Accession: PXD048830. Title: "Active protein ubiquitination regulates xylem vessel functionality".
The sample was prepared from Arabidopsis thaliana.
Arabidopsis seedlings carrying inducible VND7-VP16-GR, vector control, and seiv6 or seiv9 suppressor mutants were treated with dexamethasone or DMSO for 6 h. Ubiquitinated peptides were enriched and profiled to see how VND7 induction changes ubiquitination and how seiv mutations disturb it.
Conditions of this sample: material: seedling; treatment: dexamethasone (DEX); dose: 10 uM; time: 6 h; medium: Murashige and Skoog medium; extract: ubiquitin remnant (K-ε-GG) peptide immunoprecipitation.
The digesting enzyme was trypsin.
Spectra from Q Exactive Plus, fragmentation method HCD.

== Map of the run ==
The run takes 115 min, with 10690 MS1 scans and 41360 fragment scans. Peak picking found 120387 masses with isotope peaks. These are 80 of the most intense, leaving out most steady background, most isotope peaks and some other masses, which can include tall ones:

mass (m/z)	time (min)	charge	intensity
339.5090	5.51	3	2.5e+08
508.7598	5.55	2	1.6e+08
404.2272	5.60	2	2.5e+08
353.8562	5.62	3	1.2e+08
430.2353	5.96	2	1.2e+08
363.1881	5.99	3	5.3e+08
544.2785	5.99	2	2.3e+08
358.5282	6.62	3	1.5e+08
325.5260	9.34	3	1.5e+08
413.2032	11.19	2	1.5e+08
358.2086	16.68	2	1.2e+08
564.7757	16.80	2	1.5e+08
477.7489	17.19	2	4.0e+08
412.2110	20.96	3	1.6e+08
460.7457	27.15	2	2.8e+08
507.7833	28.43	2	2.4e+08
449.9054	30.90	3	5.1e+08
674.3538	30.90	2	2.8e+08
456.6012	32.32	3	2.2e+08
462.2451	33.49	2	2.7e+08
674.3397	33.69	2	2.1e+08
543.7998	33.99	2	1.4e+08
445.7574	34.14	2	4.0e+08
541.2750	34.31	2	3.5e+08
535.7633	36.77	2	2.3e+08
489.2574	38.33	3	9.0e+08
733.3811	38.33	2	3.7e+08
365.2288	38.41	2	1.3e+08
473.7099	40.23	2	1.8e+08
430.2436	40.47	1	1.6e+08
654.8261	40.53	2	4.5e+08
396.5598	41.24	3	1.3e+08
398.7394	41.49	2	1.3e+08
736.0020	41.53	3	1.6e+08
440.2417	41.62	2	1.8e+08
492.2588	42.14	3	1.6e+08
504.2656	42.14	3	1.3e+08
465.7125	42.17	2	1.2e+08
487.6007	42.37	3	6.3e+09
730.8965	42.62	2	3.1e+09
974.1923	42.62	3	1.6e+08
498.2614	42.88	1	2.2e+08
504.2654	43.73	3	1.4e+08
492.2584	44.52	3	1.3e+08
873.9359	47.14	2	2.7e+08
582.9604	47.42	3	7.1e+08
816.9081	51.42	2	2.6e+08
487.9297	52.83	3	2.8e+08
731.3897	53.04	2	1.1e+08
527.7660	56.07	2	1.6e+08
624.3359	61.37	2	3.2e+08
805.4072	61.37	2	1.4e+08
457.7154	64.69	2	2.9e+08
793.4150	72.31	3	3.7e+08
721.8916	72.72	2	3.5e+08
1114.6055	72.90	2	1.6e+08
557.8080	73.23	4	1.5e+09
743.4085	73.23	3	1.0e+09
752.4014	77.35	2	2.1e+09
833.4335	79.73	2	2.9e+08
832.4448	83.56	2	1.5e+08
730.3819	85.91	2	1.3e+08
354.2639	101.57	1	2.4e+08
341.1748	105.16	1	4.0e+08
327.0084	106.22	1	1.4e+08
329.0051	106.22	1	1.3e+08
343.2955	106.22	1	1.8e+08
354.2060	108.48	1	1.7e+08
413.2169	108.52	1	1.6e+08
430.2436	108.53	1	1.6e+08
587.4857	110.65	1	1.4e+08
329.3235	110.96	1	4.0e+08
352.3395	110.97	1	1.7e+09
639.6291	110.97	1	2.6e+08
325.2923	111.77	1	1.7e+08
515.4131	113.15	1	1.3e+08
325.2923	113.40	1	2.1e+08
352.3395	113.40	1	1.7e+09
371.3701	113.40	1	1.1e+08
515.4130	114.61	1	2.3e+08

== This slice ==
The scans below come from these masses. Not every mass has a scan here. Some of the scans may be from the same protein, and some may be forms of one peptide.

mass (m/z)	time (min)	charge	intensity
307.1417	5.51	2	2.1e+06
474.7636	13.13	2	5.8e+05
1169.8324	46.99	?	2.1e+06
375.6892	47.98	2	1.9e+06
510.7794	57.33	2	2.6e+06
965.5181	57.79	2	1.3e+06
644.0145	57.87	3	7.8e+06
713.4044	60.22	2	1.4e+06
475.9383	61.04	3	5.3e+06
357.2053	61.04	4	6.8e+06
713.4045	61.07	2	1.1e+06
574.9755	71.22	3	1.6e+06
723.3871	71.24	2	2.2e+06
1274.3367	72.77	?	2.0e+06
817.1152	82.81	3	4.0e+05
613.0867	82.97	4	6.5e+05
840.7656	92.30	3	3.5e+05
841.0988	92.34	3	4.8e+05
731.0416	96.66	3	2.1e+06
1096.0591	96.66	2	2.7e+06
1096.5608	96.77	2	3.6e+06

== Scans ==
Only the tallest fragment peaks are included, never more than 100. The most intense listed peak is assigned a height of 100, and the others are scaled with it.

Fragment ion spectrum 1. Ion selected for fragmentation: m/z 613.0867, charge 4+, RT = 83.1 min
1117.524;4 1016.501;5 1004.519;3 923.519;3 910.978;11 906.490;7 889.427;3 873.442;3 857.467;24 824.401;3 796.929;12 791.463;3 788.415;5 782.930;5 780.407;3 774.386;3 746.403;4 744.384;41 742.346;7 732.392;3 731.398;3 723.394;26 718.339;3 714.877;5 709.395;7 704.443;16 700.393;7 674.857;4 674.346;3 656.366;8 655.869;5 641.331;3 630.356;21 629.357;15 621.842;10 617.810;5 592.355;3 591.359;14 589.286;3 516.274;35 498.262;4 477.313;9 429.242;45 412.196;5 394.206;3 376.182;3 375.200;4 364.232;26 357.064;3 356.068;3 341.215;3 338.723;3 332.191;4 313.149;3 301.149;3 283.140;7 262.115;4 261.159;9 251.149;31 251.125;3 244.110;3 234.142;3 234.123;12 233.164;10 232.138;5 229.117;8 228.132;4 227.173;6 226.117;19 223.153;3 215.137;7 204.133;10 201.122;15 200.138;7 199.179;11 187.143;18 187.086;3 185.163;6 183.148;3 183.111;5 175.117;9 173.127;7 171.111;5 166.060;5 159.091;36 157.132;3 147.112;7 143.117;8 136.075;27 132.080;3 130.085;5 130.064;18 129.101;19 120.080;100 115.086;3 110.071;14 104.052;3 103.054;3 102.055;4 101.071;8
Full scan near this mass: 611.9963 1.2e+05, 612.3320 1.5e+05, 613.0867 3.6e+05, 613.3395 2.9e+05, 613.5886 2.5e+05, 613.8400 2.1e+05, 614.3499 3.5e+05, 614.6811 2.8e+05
Top candidate: IHLINLSDKPQWFLDISPQGK (near certain, 99%)
Source protein: Glutathione S-transferase DHAR1, mitochondrial (DHAR1, Q9FWR4)
Labelled peaks: 120.080 (Imm-F), 429.242 (y4), 744.384 (y7), 159.091 (Imm-W), 516.274 (y5), 251.149 (b2), 364.232 (b3), 723.394 (b12 2+), 857.467 (y8), 630.356 (b11 2+), 129.101 (y1-H2O), 226.117 (int. PQ), 704.443 (b6), 629.357 (y6), 201.122 (int. LS), 591.359 (b5), 110.071 (Imm-H), 796.929 (b13 2+), 910.978 (b15 2+), 199.179 (int. LI-CO), 204.133 (y2), 233.164 (int. FL-CO), 621.842 (b11-NH3 2+), 261.159 (int. FL), 477.313 (b4), 101.071 (Imm-Q), 229.117 (int. LD), 147.112 (y1), 200.138 (int. IN-CO), 906.490 (b8), 173.127 (int. LS-CO), 283.140 (int. PQG), 227.173 (int. LI), 788.415 (b13-NH3 2+), 183.111 (int. LS-H2O), 714.877 (b12-NH3 2+), 130.085 (y1-NH3), 412.196 (int. PQW), 228.132 (int. IN), 332.191 (y3), 498.262 (y5-H2O), 341.215 (int. LIN), 873.442 (y15 2+), 313.149 (int. SPQ), 223.153 (a2), 376.182 (int. FLD)

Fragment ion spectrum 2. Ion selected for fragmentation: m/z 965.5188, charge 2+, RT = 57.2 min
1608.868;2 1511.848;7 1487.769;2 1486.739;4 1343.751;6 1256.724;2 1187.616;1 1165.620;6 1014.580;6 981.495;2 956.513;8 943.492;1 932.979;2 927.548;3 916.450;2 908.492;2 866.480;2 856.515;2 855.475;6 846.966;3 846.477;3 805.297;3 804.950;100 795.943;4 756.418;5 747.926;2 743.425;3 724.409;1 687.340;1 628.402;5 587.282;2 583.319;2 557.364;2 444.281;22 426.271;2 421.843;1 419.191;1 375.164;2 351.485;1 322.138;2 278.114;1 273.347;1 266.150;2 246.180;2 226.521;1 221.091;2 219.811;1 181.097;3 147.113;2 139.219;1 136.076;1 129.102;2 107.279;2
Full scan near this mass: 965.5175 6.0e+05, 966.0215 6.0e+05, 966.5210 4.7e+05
Top candidate: YGTPPASK(gg)SAIDALPTVK (near certain, 99%)
Source protein: E3 ubiquitin-protein ligase RING1-like (At3g19950, Q8LPN7)
Labelled peaks: 804.950 (y15 2+), 444.281 (y4), 956.513 (precursor-H2O 2+), 1511.848 (y14), 855.475 (y16 2+), 1014.580 (y10), 1343.751 (y12), 756.418 (y14 2+), 628.402 (y6), 1486.739 (b14), 795.943 (y15-H2O 2+), 846.966 (y16-NH3 2+), 743.425 (y7), 846.477 (y16-H2O 2+), 927.548 (y9), 1256.724 (y11), 916.450 (b8), 322.138 (b3), 557.364 (y5), 129.102 (y1-H2O), 147.113 (y1), 856.515 (y8), 426.271 (y4-H2O), 266.150 (int. PPA), 246.180 (y2), 587.282 (b6), 221.091 (b2), 136.076 (Imm-Y), 1187.616 (b11), 687.340 (b13 2+), 419.191 (b4)

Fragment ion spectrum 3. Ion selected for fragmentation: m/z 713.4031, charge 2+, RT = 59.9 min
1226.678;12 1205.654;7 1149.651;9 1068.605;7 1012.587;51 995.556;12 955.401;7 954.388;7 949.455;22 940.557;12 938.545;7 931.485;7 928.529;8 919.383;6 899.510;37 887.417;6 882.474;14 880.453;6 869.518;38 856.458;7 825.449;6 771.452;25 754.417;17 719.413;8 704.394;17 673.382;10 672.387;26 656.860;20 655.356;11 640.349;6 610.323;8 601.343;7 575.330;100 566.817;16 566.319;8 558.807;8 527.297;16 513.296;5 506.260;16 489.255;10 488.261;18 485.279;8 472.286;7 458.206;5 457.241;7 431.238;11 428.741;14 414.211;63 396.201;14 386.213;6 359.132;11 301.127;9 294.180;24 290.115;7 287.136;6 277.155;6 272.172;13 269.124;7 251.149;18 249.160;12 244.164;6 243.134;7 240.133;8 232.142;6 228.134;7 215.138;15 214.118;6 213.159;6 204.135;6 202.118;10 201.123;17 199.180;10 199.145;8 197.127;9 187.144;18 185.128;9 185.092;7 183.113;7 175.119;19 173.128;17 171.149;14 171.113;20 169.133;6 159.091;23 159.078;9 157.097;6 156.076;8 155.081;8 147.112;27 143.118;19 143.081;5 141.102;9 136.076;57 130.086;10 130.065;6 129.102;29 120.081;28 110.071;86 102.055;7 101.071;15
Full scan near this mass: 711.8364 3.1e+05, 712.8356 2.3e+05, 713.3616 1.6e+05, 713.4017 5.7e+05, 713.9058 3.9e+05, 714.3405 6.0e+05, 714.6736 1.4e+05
Top candidate: LYHLQVALGHFK (near certain, 99%)
Source protein: Glutathione S-transferase DHAR1, mitochondrial (DHAR1, Q9FWR4)
Labelled peaks: 575.330 (y10 2+), 110.071 (Imm-H), 414.211 (b3), 136.076 (Imm-Y), 1012.587 (y9), 899.510 (y8), 129.102 (y1-H2O), 120.081 (Imm-F), 147.112 (y1), 672.387 (y6), 771.452 (y7), 294.180 (y2), 171.113 (int. VA), 656.860 (y11 2+), 143.118 (int. VA-CO), 488.261 (y4), 251.149 (int. HL), 704.394 (precursor-H2O 2+), 754.417 (b6), 527.297 (b4), 566.817 (b10 2+), 101.071 (Imm-Q), 882.474 (y8-NH3), 396.201 (b3-H2O), 995.556 (b9), 249.160 (a2), 431.238 (y3), 655.356 (b5), 130.086 (y1-NH3), 1149.651 (y10), 301.127 (int. YH), 185.128 (int. AL), 601.343 (y5), 938.545 (b8), 228.134 (int. QV), 277.155 (b2), 640.349 (b11 2+), 386.213 (a3), 825.449 (b7)

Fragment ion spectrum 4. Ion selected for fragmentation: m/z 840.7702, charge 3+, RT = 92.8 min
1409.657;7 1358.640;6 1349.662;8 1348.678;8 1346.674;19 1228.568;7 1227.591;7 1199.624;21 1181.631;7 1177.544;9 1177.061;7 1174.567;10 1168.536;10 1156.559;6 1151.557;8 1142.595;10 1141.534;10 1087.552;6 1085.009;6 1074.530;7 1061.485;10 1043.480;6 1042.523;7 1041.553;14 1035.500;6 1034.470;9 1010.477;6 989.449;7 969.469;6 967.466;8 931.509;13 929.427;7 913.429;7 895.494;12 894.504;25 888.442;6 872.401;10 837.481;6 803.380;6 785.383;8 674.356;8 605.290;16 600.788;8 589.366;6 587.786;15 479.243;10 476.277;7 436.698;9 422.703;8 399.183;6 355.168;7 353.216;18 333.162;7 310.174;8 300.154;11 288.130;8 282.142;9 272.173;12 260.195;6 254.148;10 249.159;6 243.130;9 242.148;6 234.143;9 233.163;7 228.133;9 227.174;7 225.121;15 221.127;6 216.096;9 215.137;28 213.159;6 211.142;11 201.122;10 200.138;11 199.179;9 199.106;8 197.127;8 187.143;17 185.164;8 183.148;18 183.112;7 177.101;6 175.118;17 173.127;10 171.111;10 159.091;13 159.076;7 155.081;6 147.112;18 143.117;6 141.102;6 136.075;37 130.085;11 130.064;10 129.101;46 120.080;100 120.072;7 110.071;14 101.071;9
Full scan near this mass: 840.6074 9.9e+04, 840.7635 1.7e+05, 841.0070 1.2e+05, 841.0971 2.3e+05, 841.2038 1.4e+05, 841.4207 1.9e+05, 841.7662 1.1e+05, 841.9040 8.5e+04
Top candidate: TPAEFASVGSNIFGTFGTFLK(gg)SK (very likely, 90%)
Source protein: Glutathione S-transferase DHAR1, mitochondrial (DHAR1, Q9FWR4)
Labelled peaks: 120.080 (Imm-F), 129.101 (y1-H2O), 894.504 (y7), 1199.624 (y10), 147.112 (y1), 1041.553 (y8), 130.085 (y1-NH3), 1174.567 (b12), 171.111 (a2), 1061.485 (b11), 1142.595 (y9), 234.143 (y2), 199.106 (b2), 785.383 (b8-H2O), 1181.631 (y10-H2O), 476.277 (y3), 929.427 (b10-H2O), 803.380 (b8), 837.481 (y6), 242.148 (a3), 399.183 (b4), 1156.559 (b12-H2O), 589.366 (y4), 1043.480 (b11-H2O)

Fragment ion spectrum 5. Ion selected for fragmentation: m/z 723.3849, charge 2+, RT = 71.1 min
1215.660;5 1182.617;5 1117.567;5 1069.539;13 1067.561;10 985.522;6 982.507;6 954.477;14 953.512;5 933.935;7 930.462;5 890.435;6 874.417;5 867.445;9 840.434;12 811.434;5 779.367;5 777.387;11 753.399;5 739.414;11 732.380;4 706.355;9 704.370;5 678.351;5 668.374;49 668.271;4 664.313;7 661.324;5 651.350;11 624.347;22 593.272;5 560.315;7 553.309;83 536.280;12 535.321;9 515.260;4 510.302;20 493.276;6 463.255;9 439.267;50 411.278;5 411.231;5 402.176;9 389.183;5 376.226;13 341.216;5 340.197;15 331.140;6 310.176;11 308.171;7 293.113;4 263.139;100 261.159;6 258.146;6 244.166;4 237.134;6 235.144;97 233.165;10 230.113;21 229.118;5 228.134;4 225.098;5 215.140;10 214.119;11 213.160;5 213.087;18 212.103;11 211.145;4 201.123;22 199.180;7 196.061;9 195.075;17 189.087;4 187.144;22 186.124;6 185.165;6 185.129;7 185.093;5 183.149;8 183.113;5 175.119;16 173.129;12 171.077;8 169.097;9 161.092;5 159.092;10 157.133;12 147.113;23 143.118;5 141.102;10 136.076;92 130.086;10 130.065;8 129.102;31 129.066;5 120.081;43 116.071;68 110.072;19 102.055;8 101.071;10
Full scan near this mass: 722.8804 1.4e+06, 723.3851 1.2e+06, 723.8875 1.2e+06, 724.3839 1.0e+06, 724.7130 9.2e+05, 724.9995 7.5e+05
Top candidate: YVISGWAPK(gg)VNP selected as M+1 (near certain, 99%)
Source protein: Glutathione S-transferase DHAR1, mitochondrial (DHAR1, Q9FWR4)
Labelled peaks: 263.139 (b2), 235.144 (a2), 136.076 (Imm-Y), 553.309 (y4-H2O), 116.071 (y1), 439.267 (int. PK(gg)V), 668.374 (y5), 230.113 (y2), 510.302 (int. APK(gg)V), 213.087 (y2-NH3), 1069.539 (y9), 376.226 (b3), 651.350 (y5-NH3), 777.387 (b7), 739.414 (y6), 212.103 (y2-H2O), 159.092 (Imm-W), 402.176 (int. SGWA), 706.355 (b6), 463.255 (b4), 982.507 (y8), 331.140 (int. SGW), 258.146 (int. ISG), 1182.617 (y10), 1215.660 (b10)

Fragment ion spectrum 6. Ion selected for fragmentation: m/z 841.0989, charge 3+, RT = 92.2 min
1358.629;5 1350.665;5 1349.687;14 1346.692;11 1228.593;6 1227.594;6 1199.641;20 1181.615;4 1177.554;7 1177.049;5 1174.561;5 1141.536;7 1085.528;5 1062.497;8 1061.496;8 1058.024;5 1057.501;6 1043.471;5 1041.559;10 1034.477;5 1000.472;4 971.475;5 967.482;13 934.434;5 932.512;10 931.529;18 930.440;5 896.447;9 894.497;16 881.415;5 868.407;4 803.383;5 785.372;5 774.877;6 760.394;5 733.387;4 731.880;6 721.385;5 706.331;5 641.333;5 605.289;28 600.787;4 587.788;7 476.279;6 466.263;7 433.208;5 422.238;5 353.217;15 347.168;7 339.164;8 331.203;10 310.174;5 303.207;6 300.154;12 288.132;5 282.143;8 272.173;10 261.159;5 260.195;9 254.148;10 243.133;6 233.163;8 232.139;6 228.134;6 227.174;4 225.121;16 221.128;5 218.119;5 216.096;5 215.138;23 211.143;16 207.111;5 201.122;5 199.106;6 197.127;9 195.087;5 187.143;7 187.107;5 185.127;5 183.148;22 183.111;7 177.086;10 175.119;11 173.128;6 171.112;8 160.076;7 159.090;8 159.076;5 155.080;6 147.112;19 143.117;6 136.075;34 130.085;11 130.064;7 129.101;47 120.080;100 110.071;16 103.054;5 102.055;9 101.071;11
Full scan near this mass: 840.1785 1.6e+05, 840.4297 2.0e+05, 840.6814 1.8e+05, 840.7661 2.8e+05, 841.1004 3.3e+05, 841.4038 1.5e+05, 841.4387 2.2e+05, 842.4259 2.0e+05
Top candidate: TPAEFASVGSNIFGTFGTFLK(gg)SK selected as M+1 (very likely, 90%)
Source protein: Glutathione S-transferase DHAR1, mitochondrial (DHAR1, Q9FWR4)
Labelled peaks: 120.080 (Imm-F), 129.101 (y1-H2O), 1199.641 (y10), 147.112 (y1), 894.497 (y7), 1346.692 (y11), 130.085 (y1-NH3), 1041.559 (y8), 102.055 (Imm-E), 171.112 (a2), 1062.497 (b11 isotope), 1061.496 (b11), 476.279 (y3), 199.106 (b2), 785.372 (b8-H2O), 1043.471 (b11-H2O), 721.385 (y12-H2O 2+), 1174.561 (b12), 803.383 (b8), 1181.615 (y10-H2O)

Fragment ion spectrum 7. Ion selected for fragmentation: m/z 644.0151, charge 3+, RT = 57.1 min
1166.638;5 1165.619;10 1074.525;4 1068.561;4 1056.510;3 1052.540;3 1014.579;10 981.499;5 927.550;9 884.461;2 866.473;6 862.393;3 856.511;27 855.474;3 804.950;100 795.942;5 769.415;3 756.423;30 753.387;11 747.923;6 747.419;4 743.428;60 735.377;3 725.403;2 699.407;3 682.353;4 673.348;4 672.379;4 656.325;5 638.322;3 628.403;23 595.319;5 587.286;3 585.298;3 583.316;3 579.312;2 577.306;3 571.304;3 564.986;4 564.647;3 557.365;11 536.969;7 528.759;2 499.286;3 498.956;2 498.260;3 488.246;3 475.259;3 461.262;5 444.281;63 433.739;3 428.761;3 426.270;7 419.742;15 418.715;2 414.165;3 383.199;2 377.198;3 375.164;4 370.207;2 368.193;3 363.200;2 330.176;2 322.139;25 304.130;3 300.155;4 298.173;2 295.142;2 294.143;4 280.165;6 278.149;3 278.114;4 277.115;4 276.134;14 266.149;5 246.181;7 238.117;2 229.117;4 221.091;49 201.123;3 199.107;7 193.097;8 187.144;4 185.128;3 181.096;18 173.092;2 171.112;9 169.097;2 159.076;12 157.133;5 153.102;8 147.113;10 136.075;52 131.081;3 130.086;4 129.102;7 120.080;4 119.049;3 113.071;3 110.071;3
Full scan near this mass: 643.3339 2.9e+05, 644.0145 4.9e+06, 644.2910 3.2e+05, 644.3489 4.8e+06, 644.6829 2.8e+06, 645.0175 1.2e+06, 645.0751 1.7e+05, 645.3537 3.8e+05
Same neutral mass as scan 2, at another charge and at about the same time. Shared peaks include that scan's y6, y7, y8, y9, y10, y14 2+, y15 2+ and y16 2+.
Top candidate: YGTPPASK(gg)SAIDALPTVK (near certain, 99%)
Source protein: E3 ubiquitin-protein ligase RING1-like (At3g19950, Q8LPN7)
Labelled peaks: 804.950 (y15 2+), 444.281 (y4), 743.428 (y7), 136.075 (Imm-Y), 221.091 (b2), 756.423 (y14 2+), 856.511 (y8), 322.139 (b3), 628.403 (y6), 181.096 (int. TP-H2O), 159.076 (int. GT), 557.365 (y5), 1014.579 (y10), 147.113 (y1), 927.550 (y9), 171.112 (int. TP-CO), 193.097 (a2), 426.270 (y4-H2O), 199.107 (int. TP), 536.969 (y15 3+), 129.102 (y1-H2O), 246.181 (y2), 747.923 (y14-H2O 2+ isotope), 280.165 (int. PTV-H2O), 795.942 (y15-H2O 2+), 595.319 (int. PPASK(gg)), 157.133 (int. AI-CO), 266.149 (int. PPA), 300.155 (int. AID), 672.379 (y12 2+), 294.143 (a3), 682.353 (int. PPASK(gg)S), 747.419 (y14-H2O 2+), 229.117 (int. ID), 130.086 (y1-NH3), 1074.525 (b10), 304.130 (b3-H2O), 585.298 (b11-H2O 2+), 201.123 (int. TV), 855.474 (y16 2+), 131.081 (int. GT-CO), 587.286 (b6), 185.128 (int. AI), 428.761 (y8 2+), 488.246 (int. ASK(gg)S), 1056.510 (b10-H2O), 528.759 (b10-H2O 2+), 169.097 (int. PA), 298.173 (int. PTV), 330.176 (int. SK(gg))

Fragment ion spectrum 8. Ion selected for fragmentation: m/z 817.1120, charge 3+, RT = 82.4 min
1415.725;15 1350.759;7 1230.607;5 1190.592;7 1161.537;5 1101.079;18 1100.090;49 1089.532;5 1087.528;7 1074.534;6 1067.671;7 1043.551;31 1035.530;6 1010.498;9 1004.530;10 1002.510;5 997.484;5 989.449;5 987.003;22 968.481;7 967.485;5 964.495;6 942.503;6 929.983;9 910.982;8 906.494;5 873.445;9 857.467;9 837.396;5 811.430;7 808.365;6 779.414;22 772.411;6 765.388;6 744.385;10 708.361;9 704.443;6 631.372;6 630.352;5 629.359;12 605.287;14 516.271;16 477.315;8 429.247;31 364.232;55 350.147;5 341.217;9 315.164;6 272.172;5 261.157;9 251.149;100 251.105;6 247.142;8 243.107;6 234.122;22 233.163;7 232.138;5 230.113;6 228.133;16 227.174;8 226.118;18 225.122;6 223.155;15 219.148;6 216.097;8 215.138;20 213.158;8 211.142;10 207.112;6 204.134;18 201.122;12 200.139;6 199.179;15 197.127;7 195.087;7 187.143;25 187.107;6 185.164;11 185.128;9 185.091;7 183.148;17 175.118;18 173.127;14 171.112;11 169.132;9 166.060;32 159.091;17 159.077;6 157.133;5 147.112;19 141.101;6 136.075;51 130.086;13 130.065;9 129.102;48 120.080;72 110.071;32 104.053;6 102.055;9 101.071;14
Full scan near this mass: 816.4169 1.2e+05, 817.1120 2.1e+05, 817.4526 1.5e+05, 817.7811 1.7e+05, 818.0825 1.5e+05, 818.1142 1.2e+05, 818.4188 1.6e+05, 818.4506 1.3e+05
The same neutral mass as scan 1, in a different charge state. Shared peaks include scan 1's y1, y2, y4, y5, y6, y7, y8 and y15 2+.
Top candidate: IHLINLSDKPQWFLDISPQGK (near certain, 99%)
Source protein: Glutathione S-transferase DHAR1, mitochondrial (DHAR1, Q9FWR4)
Labelled peaks: 251.149 (b2), 120.080 (Imm-F), 364.232 (b3), 1100.090 (y19 2+), 129.102 (y1-H2O), 110.071 (Imm-H), 1043.551 (y18 2+), 429.247 (y4), 987.003 (y17 2+), 779.414 (y20 3+), 147.112 (y1), 204.134 (y2), 226.118 (int. PQ), 159.091 (Imm-W), 516.271 (y5), 228.133 (int. IN), 199.179 (int. LI-CO), 223.155 (a2), 1415.725 (y12), 173.127 (int. LS-CO), 101.071 (Imm-Q), 130.086 (y1-NH3), 629.359 (y6), 201.122 (int. LS), 1004.530 (y9), 744.385 (y7), 929.983 (y16 2+), 261.157 (int. FL), 873.445 (y15 2+), 341.217 (int. LIN), 708.361 (y12 2+), 857.467 (y8), 910.982 (b15 2+), 477.315 (b4), 227.174 (int. LI), 233.163 (int. FL-CO), 185.091 (int. SP), 811.430 (precursor-NH3 3+), 315.164 (y3-NH3), 772.411 (y13 2+), 200.139 (int. IN-CO), 187.107 (y2-NH3), 704.443 (b6), 630.352 (b11 2+), 906.494 (b8)

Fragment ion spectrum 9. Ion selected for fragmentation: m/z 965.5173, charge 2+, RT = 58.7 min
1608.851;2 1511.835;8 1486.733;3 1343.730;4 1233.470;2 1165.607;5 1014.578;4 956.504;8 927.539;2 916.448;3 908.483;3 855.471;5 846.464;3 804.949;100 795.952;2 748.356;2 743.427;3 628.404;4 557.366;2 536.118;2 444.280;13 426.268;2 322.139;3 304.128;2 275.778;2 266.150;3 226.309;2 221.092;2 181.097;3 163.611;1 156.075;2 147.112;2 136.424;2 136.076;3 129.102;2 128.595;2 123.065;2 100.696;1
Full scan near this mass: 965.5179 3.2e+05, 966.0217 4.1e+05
The same precursor as scan 2, but 2 min later. The peaks in common include that scan's y5, y6, y7, y9, y10, y14, y15 2+ and y16 2+.
Top candidate: YGTPPASK(gg)SAIDALPTVK (near certain, 99%)
Source protein: E3 ubiquitin-protein ligase RING1-like (At3g19950, Q8LPN7)
Labelled peaks: 804.949 (y15 2+), 444.280 (y4), 1511.835 (y14), 956.504 (precursor-H2O 2+), 855.471 (y16 2+), 1014.578 (y10), 628.404 (y6), 266.150 (int. PPA), 846.464 (y16-H2O 2+), 1486.733 (b14), 743.427 (y7), 322.139 (b3), 136.076 (Imm-Y), 916.448 (b8), 147.112 (y1), 795.952 (y15-H2O 2+), 129.102 (y1-H2O), 927.539 (y9), 426.268 (y4-H2O), 557.366 (y5), 221.092 (b2), 304.128 (b3-H2O)

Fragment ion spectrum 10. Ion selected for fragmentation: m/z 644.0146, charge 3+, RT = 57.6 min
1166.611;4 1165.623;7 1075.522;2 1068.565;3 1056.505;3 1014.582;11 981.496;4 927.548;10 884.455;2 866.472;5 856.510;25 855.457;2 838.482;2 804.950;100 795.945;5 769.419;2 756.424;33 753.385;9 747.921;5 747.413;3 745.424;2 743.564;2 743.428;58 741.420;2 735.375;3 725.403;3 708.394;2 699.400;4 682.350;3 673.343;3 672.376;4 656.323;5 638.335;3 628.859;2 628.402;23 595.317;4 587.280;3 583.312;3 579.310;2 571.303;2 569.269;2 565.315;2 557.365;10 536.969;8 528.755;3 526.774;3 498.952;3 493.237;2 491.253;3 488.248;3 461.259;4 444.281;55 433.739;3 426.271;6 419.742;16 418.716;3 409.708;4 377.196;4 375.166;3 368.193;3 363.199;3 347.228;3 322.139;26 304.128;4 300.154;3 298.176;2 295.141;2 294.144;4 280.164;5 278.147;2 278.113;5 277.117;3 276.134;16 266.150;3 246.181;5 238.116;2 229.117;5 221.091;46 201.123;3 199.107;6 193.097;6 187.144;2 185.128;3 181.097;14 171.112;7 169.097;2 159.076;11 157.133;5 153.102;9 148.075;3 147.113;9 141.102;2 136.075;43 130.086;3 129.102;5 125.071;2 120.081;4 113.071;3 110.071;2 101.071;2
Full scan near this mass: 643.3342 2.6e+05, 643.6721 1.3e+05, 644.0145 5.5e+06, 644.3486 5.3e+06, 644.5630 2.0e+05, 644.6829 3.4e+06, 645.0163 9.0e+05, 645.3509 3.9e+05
Same neutral mass as scan 2, at another charge and at about the same time. The peaks in common include scan 2's y5, y6, y7, y8, y9, y10, y14 2+ and y15 2+.
Top candidate: YGTPPASK(gg)SAIDALPTVK (near certain, 99%)
Source protein: E3 ubiquitin-protein ligase RING1-like (At3g19950, Q8LPN7)
Labelled peaks: 804.950 (y15 2+), 743.428 (y7), 444.281 (y4), 221.091 (b2), 136.075 (Imm-Y), 756.424 (y14 2+), 322.139 (b3), 856.510 (y8), 628.402 (y6), 181.097 (int. TP-H2O), 1014.582 (y10), 159.076 (int. GT), 557.365 (y5), 927.548 (y9), 147.113 (y1), 536.969 (y15 3+), 171.112 (int. TP-CO), 426.271 (y4-H2O), 199.107 (int. TP), 193.097 (a2), 795.945 (y15-H2O 2+), 246.181 (y2), 129.102 (y1-H2O), 280.164 (int. PTV-H2O), 157.133 (int. AI-CO), 229.117 (int. ID), 747.921 (y14-H2O 2+ isotope), 294.144 (a3), 672.376 (y12 2+), 304.128 (b3-H2O), 595.317 (int. PPASK(gg)), 266.150 (int. PPA), 300.154 (int. AID), 130.086 (y1-NH3), 488.248 (int. ASK(gg)S), 638.335 (precursor-NH3 3+), 587.280 (b6), 201.123 (int. TV), 528.755 (b10-H2O 2+), 1056.505 (b10-H2O), 747.413 (y14-H2O 2+), 185.128 (int. AI), 682.350 (int. PPASK(gg)S), 347.228 (y3), 628.859 (y11 2+), 298.176 (int. PTV), 169.097 (int. PA), 569.269 (b6-H2O), 141.102 (int. PA-CO), 493.237 (b9-H2O 2+)

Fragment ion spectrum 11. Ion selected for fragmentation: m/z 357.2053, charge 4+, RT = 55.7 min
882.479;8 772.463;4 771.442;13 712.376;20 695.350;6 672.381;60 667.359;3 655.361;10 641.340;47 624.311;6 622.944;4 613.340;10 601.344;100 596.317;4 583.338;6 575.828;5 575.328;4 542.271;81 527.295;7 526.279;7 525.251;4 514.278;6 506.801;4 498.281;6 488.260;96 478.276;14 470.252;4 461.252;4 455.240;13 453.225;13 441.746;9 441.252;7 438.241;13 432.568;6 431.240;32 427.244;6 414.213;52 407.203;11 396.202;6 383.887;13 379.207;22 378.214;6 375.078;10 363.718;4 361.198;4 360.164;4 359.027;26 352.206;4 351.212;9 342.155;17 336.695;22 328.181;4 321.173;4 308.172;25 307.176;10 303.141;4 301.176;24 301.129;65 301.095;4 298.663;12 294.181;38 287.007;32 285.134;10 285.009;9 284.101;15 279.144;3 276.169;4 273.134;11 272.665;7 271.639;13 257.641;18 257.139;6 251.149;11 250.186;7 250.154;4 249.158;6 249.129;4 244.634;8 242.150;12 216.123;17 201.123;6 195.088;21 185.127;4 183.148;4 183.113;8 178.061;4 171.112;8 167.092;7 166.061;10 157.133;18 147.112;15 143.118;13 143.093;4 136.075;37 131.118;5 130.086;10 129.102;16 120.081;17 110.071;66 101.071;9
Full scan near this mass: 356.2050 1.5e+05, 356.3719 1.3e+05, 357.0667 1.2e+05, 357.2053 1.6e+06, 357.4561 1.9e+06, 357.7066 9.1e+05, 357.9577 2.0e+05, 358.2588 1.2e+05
The same neutral mass as scan 3, in a different charge state, but 4 min earlier. Shared peaks include that scan's y1, y2, y3, y4, y5, y6, y7 and y10 2+.
Top candidate: LYHLQVALGHFK (near certain, 99%)
Source protein: Glutathione S-transferase DHAR1, mitochondrial (DHAR1, Q9FWR4)
Labelled peaks: 601.344 (y5), 488.260 (y4), 542.271 (int. YHLQ), 110.071 (Imm-H), 301.129 (int. YH), 672.381 (y6), 414.213 (b3), 294.181 (y2), 136.075 (Imm-Y), 431.240 (y3), 308.172 (int. LGH), 301.176 (y5 2+), 379.207 (int. HLQ), 336.695 (y6 2+), 195.088 (int. GH), 157.133 (int. AL-CO), 216.123 (y3 2+), 120.081 (Imm-F), 342.155 (int. GHF), 129.102 (y1-H2O), 147.112 (y1), 478.276 (int. HLQV), 383.887 (y10 3+), 455.240 (int. LGHF), 771.442 (y7), 438.241 (y11 3+), 143.118 (int. VA-CO), 242.150 (int. LQ), 251.149 (int. HL), 273.134 (int. YH-CO), 130.086 (y1-NH3), 285.134 (int. HF), 655.361 (b5), 441.746 (y8-NH3 2+), 101.071 (Imm-Q), 244.634 (y4 2+), 171.112 (int. VA), 882.479 (y8-NH3), 527.295 (b4), 167.092 (int. GH-CO), 396.202 (b3-H2O), 249.158 (a2), 378.214 (b10 3+), 257.139 (int. HF-CO), 498.281 (b9 2+), 575.828 (y10 2+ isotope), 185.127 (int. AL), 276.169 (y2-H2O), 575.328 (y10 2+), 506.801 (y9 2+), 470.252 (y4-H2O), 328.181 (b5 2+)

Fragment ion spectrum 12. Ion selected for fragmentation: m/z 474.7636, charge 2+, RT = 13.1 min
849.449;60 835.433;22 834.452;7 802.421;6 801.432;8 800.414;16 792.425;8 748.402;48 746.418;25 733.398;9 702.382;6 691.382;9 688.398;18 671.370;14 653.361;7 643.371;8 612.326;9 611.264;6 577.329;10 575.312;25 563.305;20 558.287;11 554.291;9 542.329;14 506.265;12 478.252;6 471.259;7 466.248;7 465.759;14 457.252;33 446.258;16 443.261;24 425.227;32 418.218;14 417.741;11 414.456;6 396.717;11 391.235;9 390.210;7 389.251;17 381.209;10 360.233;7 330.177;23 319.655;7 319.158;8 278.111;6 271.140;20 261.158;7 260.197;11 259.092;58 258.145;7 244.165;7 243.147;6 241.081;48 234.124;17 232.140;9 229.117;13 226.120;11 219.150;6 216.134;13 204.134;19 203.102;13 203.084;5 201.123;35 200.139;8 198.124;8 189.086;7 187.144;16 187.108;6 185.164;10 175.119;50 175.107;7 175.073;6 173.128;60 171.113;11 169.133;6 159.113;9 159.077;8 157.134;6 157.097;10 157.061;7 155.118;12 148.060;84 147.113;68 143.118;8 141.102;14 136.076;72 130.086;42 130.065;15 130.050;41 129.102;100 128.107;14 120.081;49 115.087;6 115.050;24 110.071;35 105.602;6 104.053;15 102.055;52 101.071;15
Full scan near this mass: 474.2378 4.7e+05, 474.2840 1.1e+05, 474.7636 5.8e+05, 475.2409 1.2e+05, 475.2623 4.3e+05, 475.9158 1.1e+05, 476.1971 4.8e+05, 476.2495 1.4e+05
Top candidate: VTK(gg)DMLK (near certain, 99%)
Source protein: E3 ubiquitin-protein ligase RING1-like (At3g19950, Q8LPN7)
Labelled peaks: 129.102 (y1-H2O), 147.113 (y1), 173.128 (a2), 849.449 (y6), 748.402 (y5), 130.086 (y1-NH3), 201.123 (b2), 425.227 (y6 2+), 443.261 (b3), 104.053 (Imm-M), 465.759 (precursor-H2O 2+), 506.265 (y4), 260.197 (y2), 558.287 (b4), 391.235 (y3), 466.248 (precursor-NH3 2+)

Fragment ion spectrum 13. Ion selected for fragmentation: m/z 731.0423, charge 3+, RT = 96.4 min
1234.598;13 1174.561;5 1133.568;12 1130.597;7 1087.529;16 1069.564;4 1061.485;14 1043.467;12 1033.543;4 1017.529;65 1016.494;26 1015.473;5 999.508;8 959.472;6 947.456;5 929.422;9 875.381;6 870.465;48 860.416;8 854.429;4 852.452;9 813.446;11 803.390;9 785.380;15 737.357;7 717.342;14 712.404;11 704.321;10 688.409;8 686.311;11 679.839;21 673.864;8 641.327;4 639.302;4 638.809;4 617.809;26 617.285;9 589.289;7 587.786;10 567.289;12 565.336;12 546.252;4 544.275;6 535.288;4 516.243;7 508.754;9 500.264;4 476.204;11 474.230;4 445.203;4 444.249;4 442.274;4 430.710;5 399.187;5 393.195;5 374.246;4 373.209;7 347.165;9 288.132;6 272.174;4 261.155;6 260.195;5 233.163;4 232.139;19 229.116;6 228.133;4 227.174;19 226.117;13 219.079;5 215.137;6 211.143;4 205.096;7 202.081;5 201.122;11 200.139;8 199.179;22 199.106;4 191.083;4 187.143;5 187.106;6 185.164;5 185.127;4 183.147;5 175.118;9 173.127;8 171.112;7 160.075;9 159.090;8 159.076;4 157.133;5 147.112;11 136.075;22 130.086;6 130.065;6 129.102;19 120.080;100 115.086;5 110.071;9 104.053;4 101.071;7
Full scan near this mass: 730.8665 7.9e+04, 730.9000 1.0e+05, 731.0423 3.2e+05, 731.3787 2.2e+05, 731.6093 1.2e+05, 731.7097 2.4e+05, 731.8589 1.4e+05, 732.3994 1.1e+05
Compared with scan 4, the neutral mass is about 329.18 Da lighter. Shared peaks include that scan's b2, b4, b8, b11, b12 and y1.
Top candidate: TPAEFASVGSNIFGTFGTFLK (near certain, 98%)
Source protein: Glutathione S-transferase DHAR1, mitochondrial (DHAR1, Q9FWR4)
Labelled peaks: 120.080 (Imm-F), 1017.529 (y9), 870.465 (y8), 129.102 (y1-H2O), 785.380 (b8-H2O), 1061.485 (b11), 565.336 (y5), 1043.467 (b11-H2O), 813.446 (y7), 147.112 (y1), 686.311 (b7-H2O), 712.404 (y6), 704.321 (b7), 929.422 (b10-H2O), 617.285 (b6), 852.452 (y8-H2O), 803.390 (b8), 860.416 (b9), 200.139 (int. NI-CO), 516.243 (int. PAEFA), 205.096 (int. FG), 171.112 (a2), 187.106 (int. SV), 130.086 (y1-NH3), 1174.561 (b12), 202.081 (int. SN), 260.195 (y2), 399.187 (b4), 947.456 (b10), 199.106 (b2), 500.264 (y9-H2O 2+), 546.252 (b5), 445.203 (int. PAEF), 159.076 (int. AS), 228.133 (int. NI), 641.327 (y18 3+)

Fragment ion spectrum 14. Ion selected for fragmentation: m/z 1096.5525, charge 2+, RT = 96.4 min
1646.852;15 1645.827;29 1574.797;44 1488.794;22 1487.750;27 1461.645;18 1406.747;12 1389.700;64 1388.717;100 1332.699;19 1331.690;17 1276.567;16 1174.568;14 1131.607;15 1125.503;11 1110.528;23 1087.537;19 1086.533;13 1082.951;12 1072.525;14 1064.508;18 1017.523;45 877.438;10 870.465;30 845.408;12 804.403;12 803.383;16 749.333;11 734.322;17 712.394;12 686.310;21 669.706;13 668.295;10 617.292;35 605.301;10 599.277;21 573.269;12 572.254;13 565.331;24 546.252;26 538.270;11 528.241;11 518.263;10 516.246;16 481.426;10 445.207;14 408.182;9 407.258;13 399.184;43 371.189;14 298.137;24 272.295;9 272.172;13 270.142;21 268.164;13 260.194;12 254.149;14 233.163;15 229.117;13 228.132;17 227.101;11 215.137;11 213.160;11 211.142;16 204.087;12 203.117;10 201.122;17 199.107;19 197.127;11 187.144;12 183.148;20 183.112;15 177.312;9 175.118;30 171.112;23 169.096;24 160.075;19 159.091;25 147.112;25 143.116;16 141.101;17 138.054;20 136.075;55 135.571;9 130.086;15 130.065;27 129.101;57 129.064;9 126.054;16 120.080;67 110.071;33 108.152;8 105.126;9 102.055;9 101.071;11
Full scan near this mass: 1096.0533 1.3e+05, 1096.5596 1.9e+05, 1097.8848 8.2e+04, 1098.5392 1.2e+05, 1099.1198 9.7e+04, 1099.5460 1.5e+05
Top candidate: TPAEFASVGSNIFGTFGTFLK selected as M+1 (very likely, 90%)
Source protein: Glutathione S-transferase DHAR1, mitochondrial (DHAR1, Q9FWR4)
Labelled peaks: 1388.717 (y13), 120.080 (Imm-F), 129.101 (y1-H2O), 1017.523 (y9), 1574.797 (y15), 399.184 (b4), 617.292 (b6), 870.465 (y8), 1645.827 (y16), 546.252 (b5), 147.112 (y1), 565.331 (y5), 298.137 (int. PAE), 171.112 (a2), 270.142 (b3), 599.277 (b6-H2O), 686.310 (b7-H2O), 1332.699 (y12 isotope), 1087.537 (precursor-NH3 2+), 199.107 (b2), 1331.690 (y12), 803.383 (b8), 130.086 (y1-NH3), 371.189 (a4), 445.207 (int. PAEF), 1174.568 (b12), 407.258 (y3), 260.194 (y2), 712.394 (y6), 528.241 (b5-H2O), 102.055 (Imm-E)

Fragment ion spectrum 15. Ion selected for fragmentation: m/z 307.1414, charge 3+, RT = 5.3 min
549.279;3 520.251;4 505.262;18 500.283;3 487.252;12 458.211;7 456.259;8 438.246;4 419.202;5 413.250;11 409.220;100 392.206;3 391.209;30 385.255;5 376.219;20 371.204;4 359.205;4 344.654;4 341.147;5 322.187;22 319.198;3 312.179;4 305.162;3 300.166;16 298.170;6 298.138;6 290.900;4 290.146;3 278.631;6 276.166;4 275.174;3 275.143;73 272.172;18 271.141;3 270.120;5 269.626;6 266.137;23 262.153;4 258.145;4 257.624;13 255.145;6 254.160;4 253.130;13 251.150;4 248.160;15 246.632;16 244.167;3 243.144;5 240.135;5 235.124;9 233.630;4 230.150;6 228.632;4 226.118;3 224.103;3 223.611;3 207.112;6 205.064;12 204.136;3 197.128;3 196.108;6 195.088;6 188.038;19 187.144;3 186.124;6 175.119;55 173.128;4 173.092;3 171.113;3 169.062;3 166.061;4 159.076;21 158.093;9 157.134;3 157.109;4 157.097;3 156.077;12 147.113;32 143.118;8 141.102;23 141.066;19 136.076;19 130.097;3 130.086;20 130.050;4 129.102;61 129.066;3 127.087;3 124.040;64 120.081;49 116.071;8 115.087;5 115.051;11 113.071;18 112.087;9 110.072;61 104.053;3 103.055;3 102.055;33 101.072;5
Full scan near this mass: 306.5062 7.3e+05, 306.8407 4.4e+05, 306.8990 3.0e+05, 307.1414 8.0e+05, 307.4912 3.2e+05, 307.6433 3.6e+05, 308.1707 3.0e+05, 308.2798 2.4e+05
Top candidate: none found

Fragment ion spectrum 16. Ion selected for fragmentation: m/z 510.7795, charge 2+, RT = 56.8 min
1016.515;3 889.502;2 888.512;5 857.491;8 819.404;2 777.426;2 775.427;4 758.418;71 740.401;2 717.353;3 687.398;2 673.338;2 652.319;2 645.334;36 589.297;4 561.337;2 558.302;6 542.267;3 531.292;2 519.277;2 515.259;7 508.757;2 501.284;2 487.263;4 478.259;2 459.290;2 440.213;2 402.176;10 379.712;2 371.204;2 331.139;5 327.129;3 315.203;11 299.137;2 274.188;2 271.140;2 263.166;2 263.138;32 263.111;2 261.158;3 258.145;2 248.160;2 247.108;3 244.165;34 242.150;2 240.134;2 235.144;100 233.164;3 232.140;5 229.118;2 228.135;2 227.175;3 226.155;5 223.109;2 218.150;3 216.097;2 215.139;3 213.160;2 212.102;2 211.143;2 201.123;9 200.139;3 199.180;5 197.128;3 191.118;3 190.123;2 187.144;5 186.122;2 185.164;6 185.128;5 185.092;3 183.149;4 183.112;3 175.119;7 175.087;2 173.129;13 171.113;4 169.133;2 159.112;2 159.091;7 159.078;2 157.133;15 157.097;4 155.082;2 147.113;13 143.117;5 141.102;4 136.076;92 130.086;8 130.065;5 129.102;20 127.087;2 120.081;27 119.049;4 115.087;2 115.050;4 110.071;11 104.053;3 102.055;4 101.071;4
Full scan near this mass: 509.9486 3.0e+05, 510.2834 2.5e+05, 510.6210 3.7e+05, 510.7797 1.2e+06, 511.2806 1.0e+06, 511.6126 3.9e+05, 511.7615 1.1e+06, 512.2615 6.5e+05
Top candidate: YVISGWAPK (near certain, 99%)
Source protein: Glutathione S-transferase DHAR1, mitochondrial (DHAR1, Q9FWR4)
Labelled peaks: 235.144 (a2), 136.076 (Imm-Y), 758.418 (y7), 645.334 (y6), 244.165 (y2), 263.138 (b2), 129.102 (y1-H2O), 173.129 (int. IS-CO), 147.113 (y1), 315.203 (y3), 402.176 (int. SGWA), 201.123 (int. IS), 857.491 (y8), 130.086 (y1-NH3), 159.091 (Imm-W), 558.302 (y5), 185.164 (int. VI-CO), 226.155 (y2-H2O), 331.139 (int. SGW), 183.112 (int. IS-H2O), 740.401 (y7-H2O), 213.160 (int. VI), 501.284 (y4), 258.145 (int. ISG), 379.712 (y7 2+), 240.134 (int. ISG-H2O), 271.140 (y5-NH3 2+)

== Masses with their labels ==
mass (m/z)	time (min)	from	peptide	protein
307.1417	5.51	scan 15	unknown	-
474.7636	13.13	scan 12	VTK(gg)DMLK	At3g19950
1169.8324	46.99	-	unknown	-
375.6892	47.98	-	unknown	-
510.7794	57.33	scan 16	YVISGWAPK	DHAR1
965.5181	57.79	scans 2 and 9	YGTPPASK(gg)SAIDALPTVK	At3g19950
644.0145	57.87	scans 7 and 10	YGTPPASK(gg)SAIDALPTVK	At3g19950
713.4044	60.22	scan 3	LYHLQVALGHFK	DHAR1
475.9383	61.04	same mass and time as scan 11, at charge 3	LYHLQVALGHFK	DHAR1
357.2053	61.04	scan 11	LYHLQVALGHFK	DHAR1
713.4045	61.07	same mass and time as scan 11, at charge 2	LYHLQVALGHFK	DHAR1
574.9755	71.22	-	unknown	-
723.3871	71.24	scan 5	YVISGWAPK(gg)VNP selected as M+1	DHAR1
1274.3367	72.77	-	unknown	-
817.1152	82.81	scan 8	IHLINLSDKPQWFLDISPQGK	DHAR1
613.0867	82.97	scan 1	IHLINLSDKPQWFLDISPQGK	DHAR1
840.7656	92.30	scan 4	TPAEFASVGSNIFGTFGTFLK(gg)SK	DHAR1
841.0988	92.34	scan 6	TPAEFASVGSNIFGTFGTFLK(gg)SK selected as M+1	DHAR1
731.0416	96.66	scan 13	TPAEFASVGSNIFGTFGTFLK	DHAR1
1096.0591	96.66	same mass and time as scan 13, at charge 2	TPAEFASVGSNIFGTFGTFLK	DHAR1
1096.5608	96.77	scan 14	TPAEFASVGSNIFGTFGTFLK selected as M+1	DHAR1

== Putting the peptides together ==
- Scans 1, 3, 4, 5, 6, 8, 11, 13, 14 and 16: 6 peptides of Glutathione S-transferase DHAR1, mitochondrial (DHAR1, Q9FWR4). These scans cover residues 39-59, 91-113, 158-169 and 202-213 of its 213 residues.
- Scans 2, 7, 9, 10 and 12: 2 peptides of E3 ubiquitin-protein ligase RING1-like (At3g19950, Q8LPN7). These scans cover residues 186-210 of its 328 residues.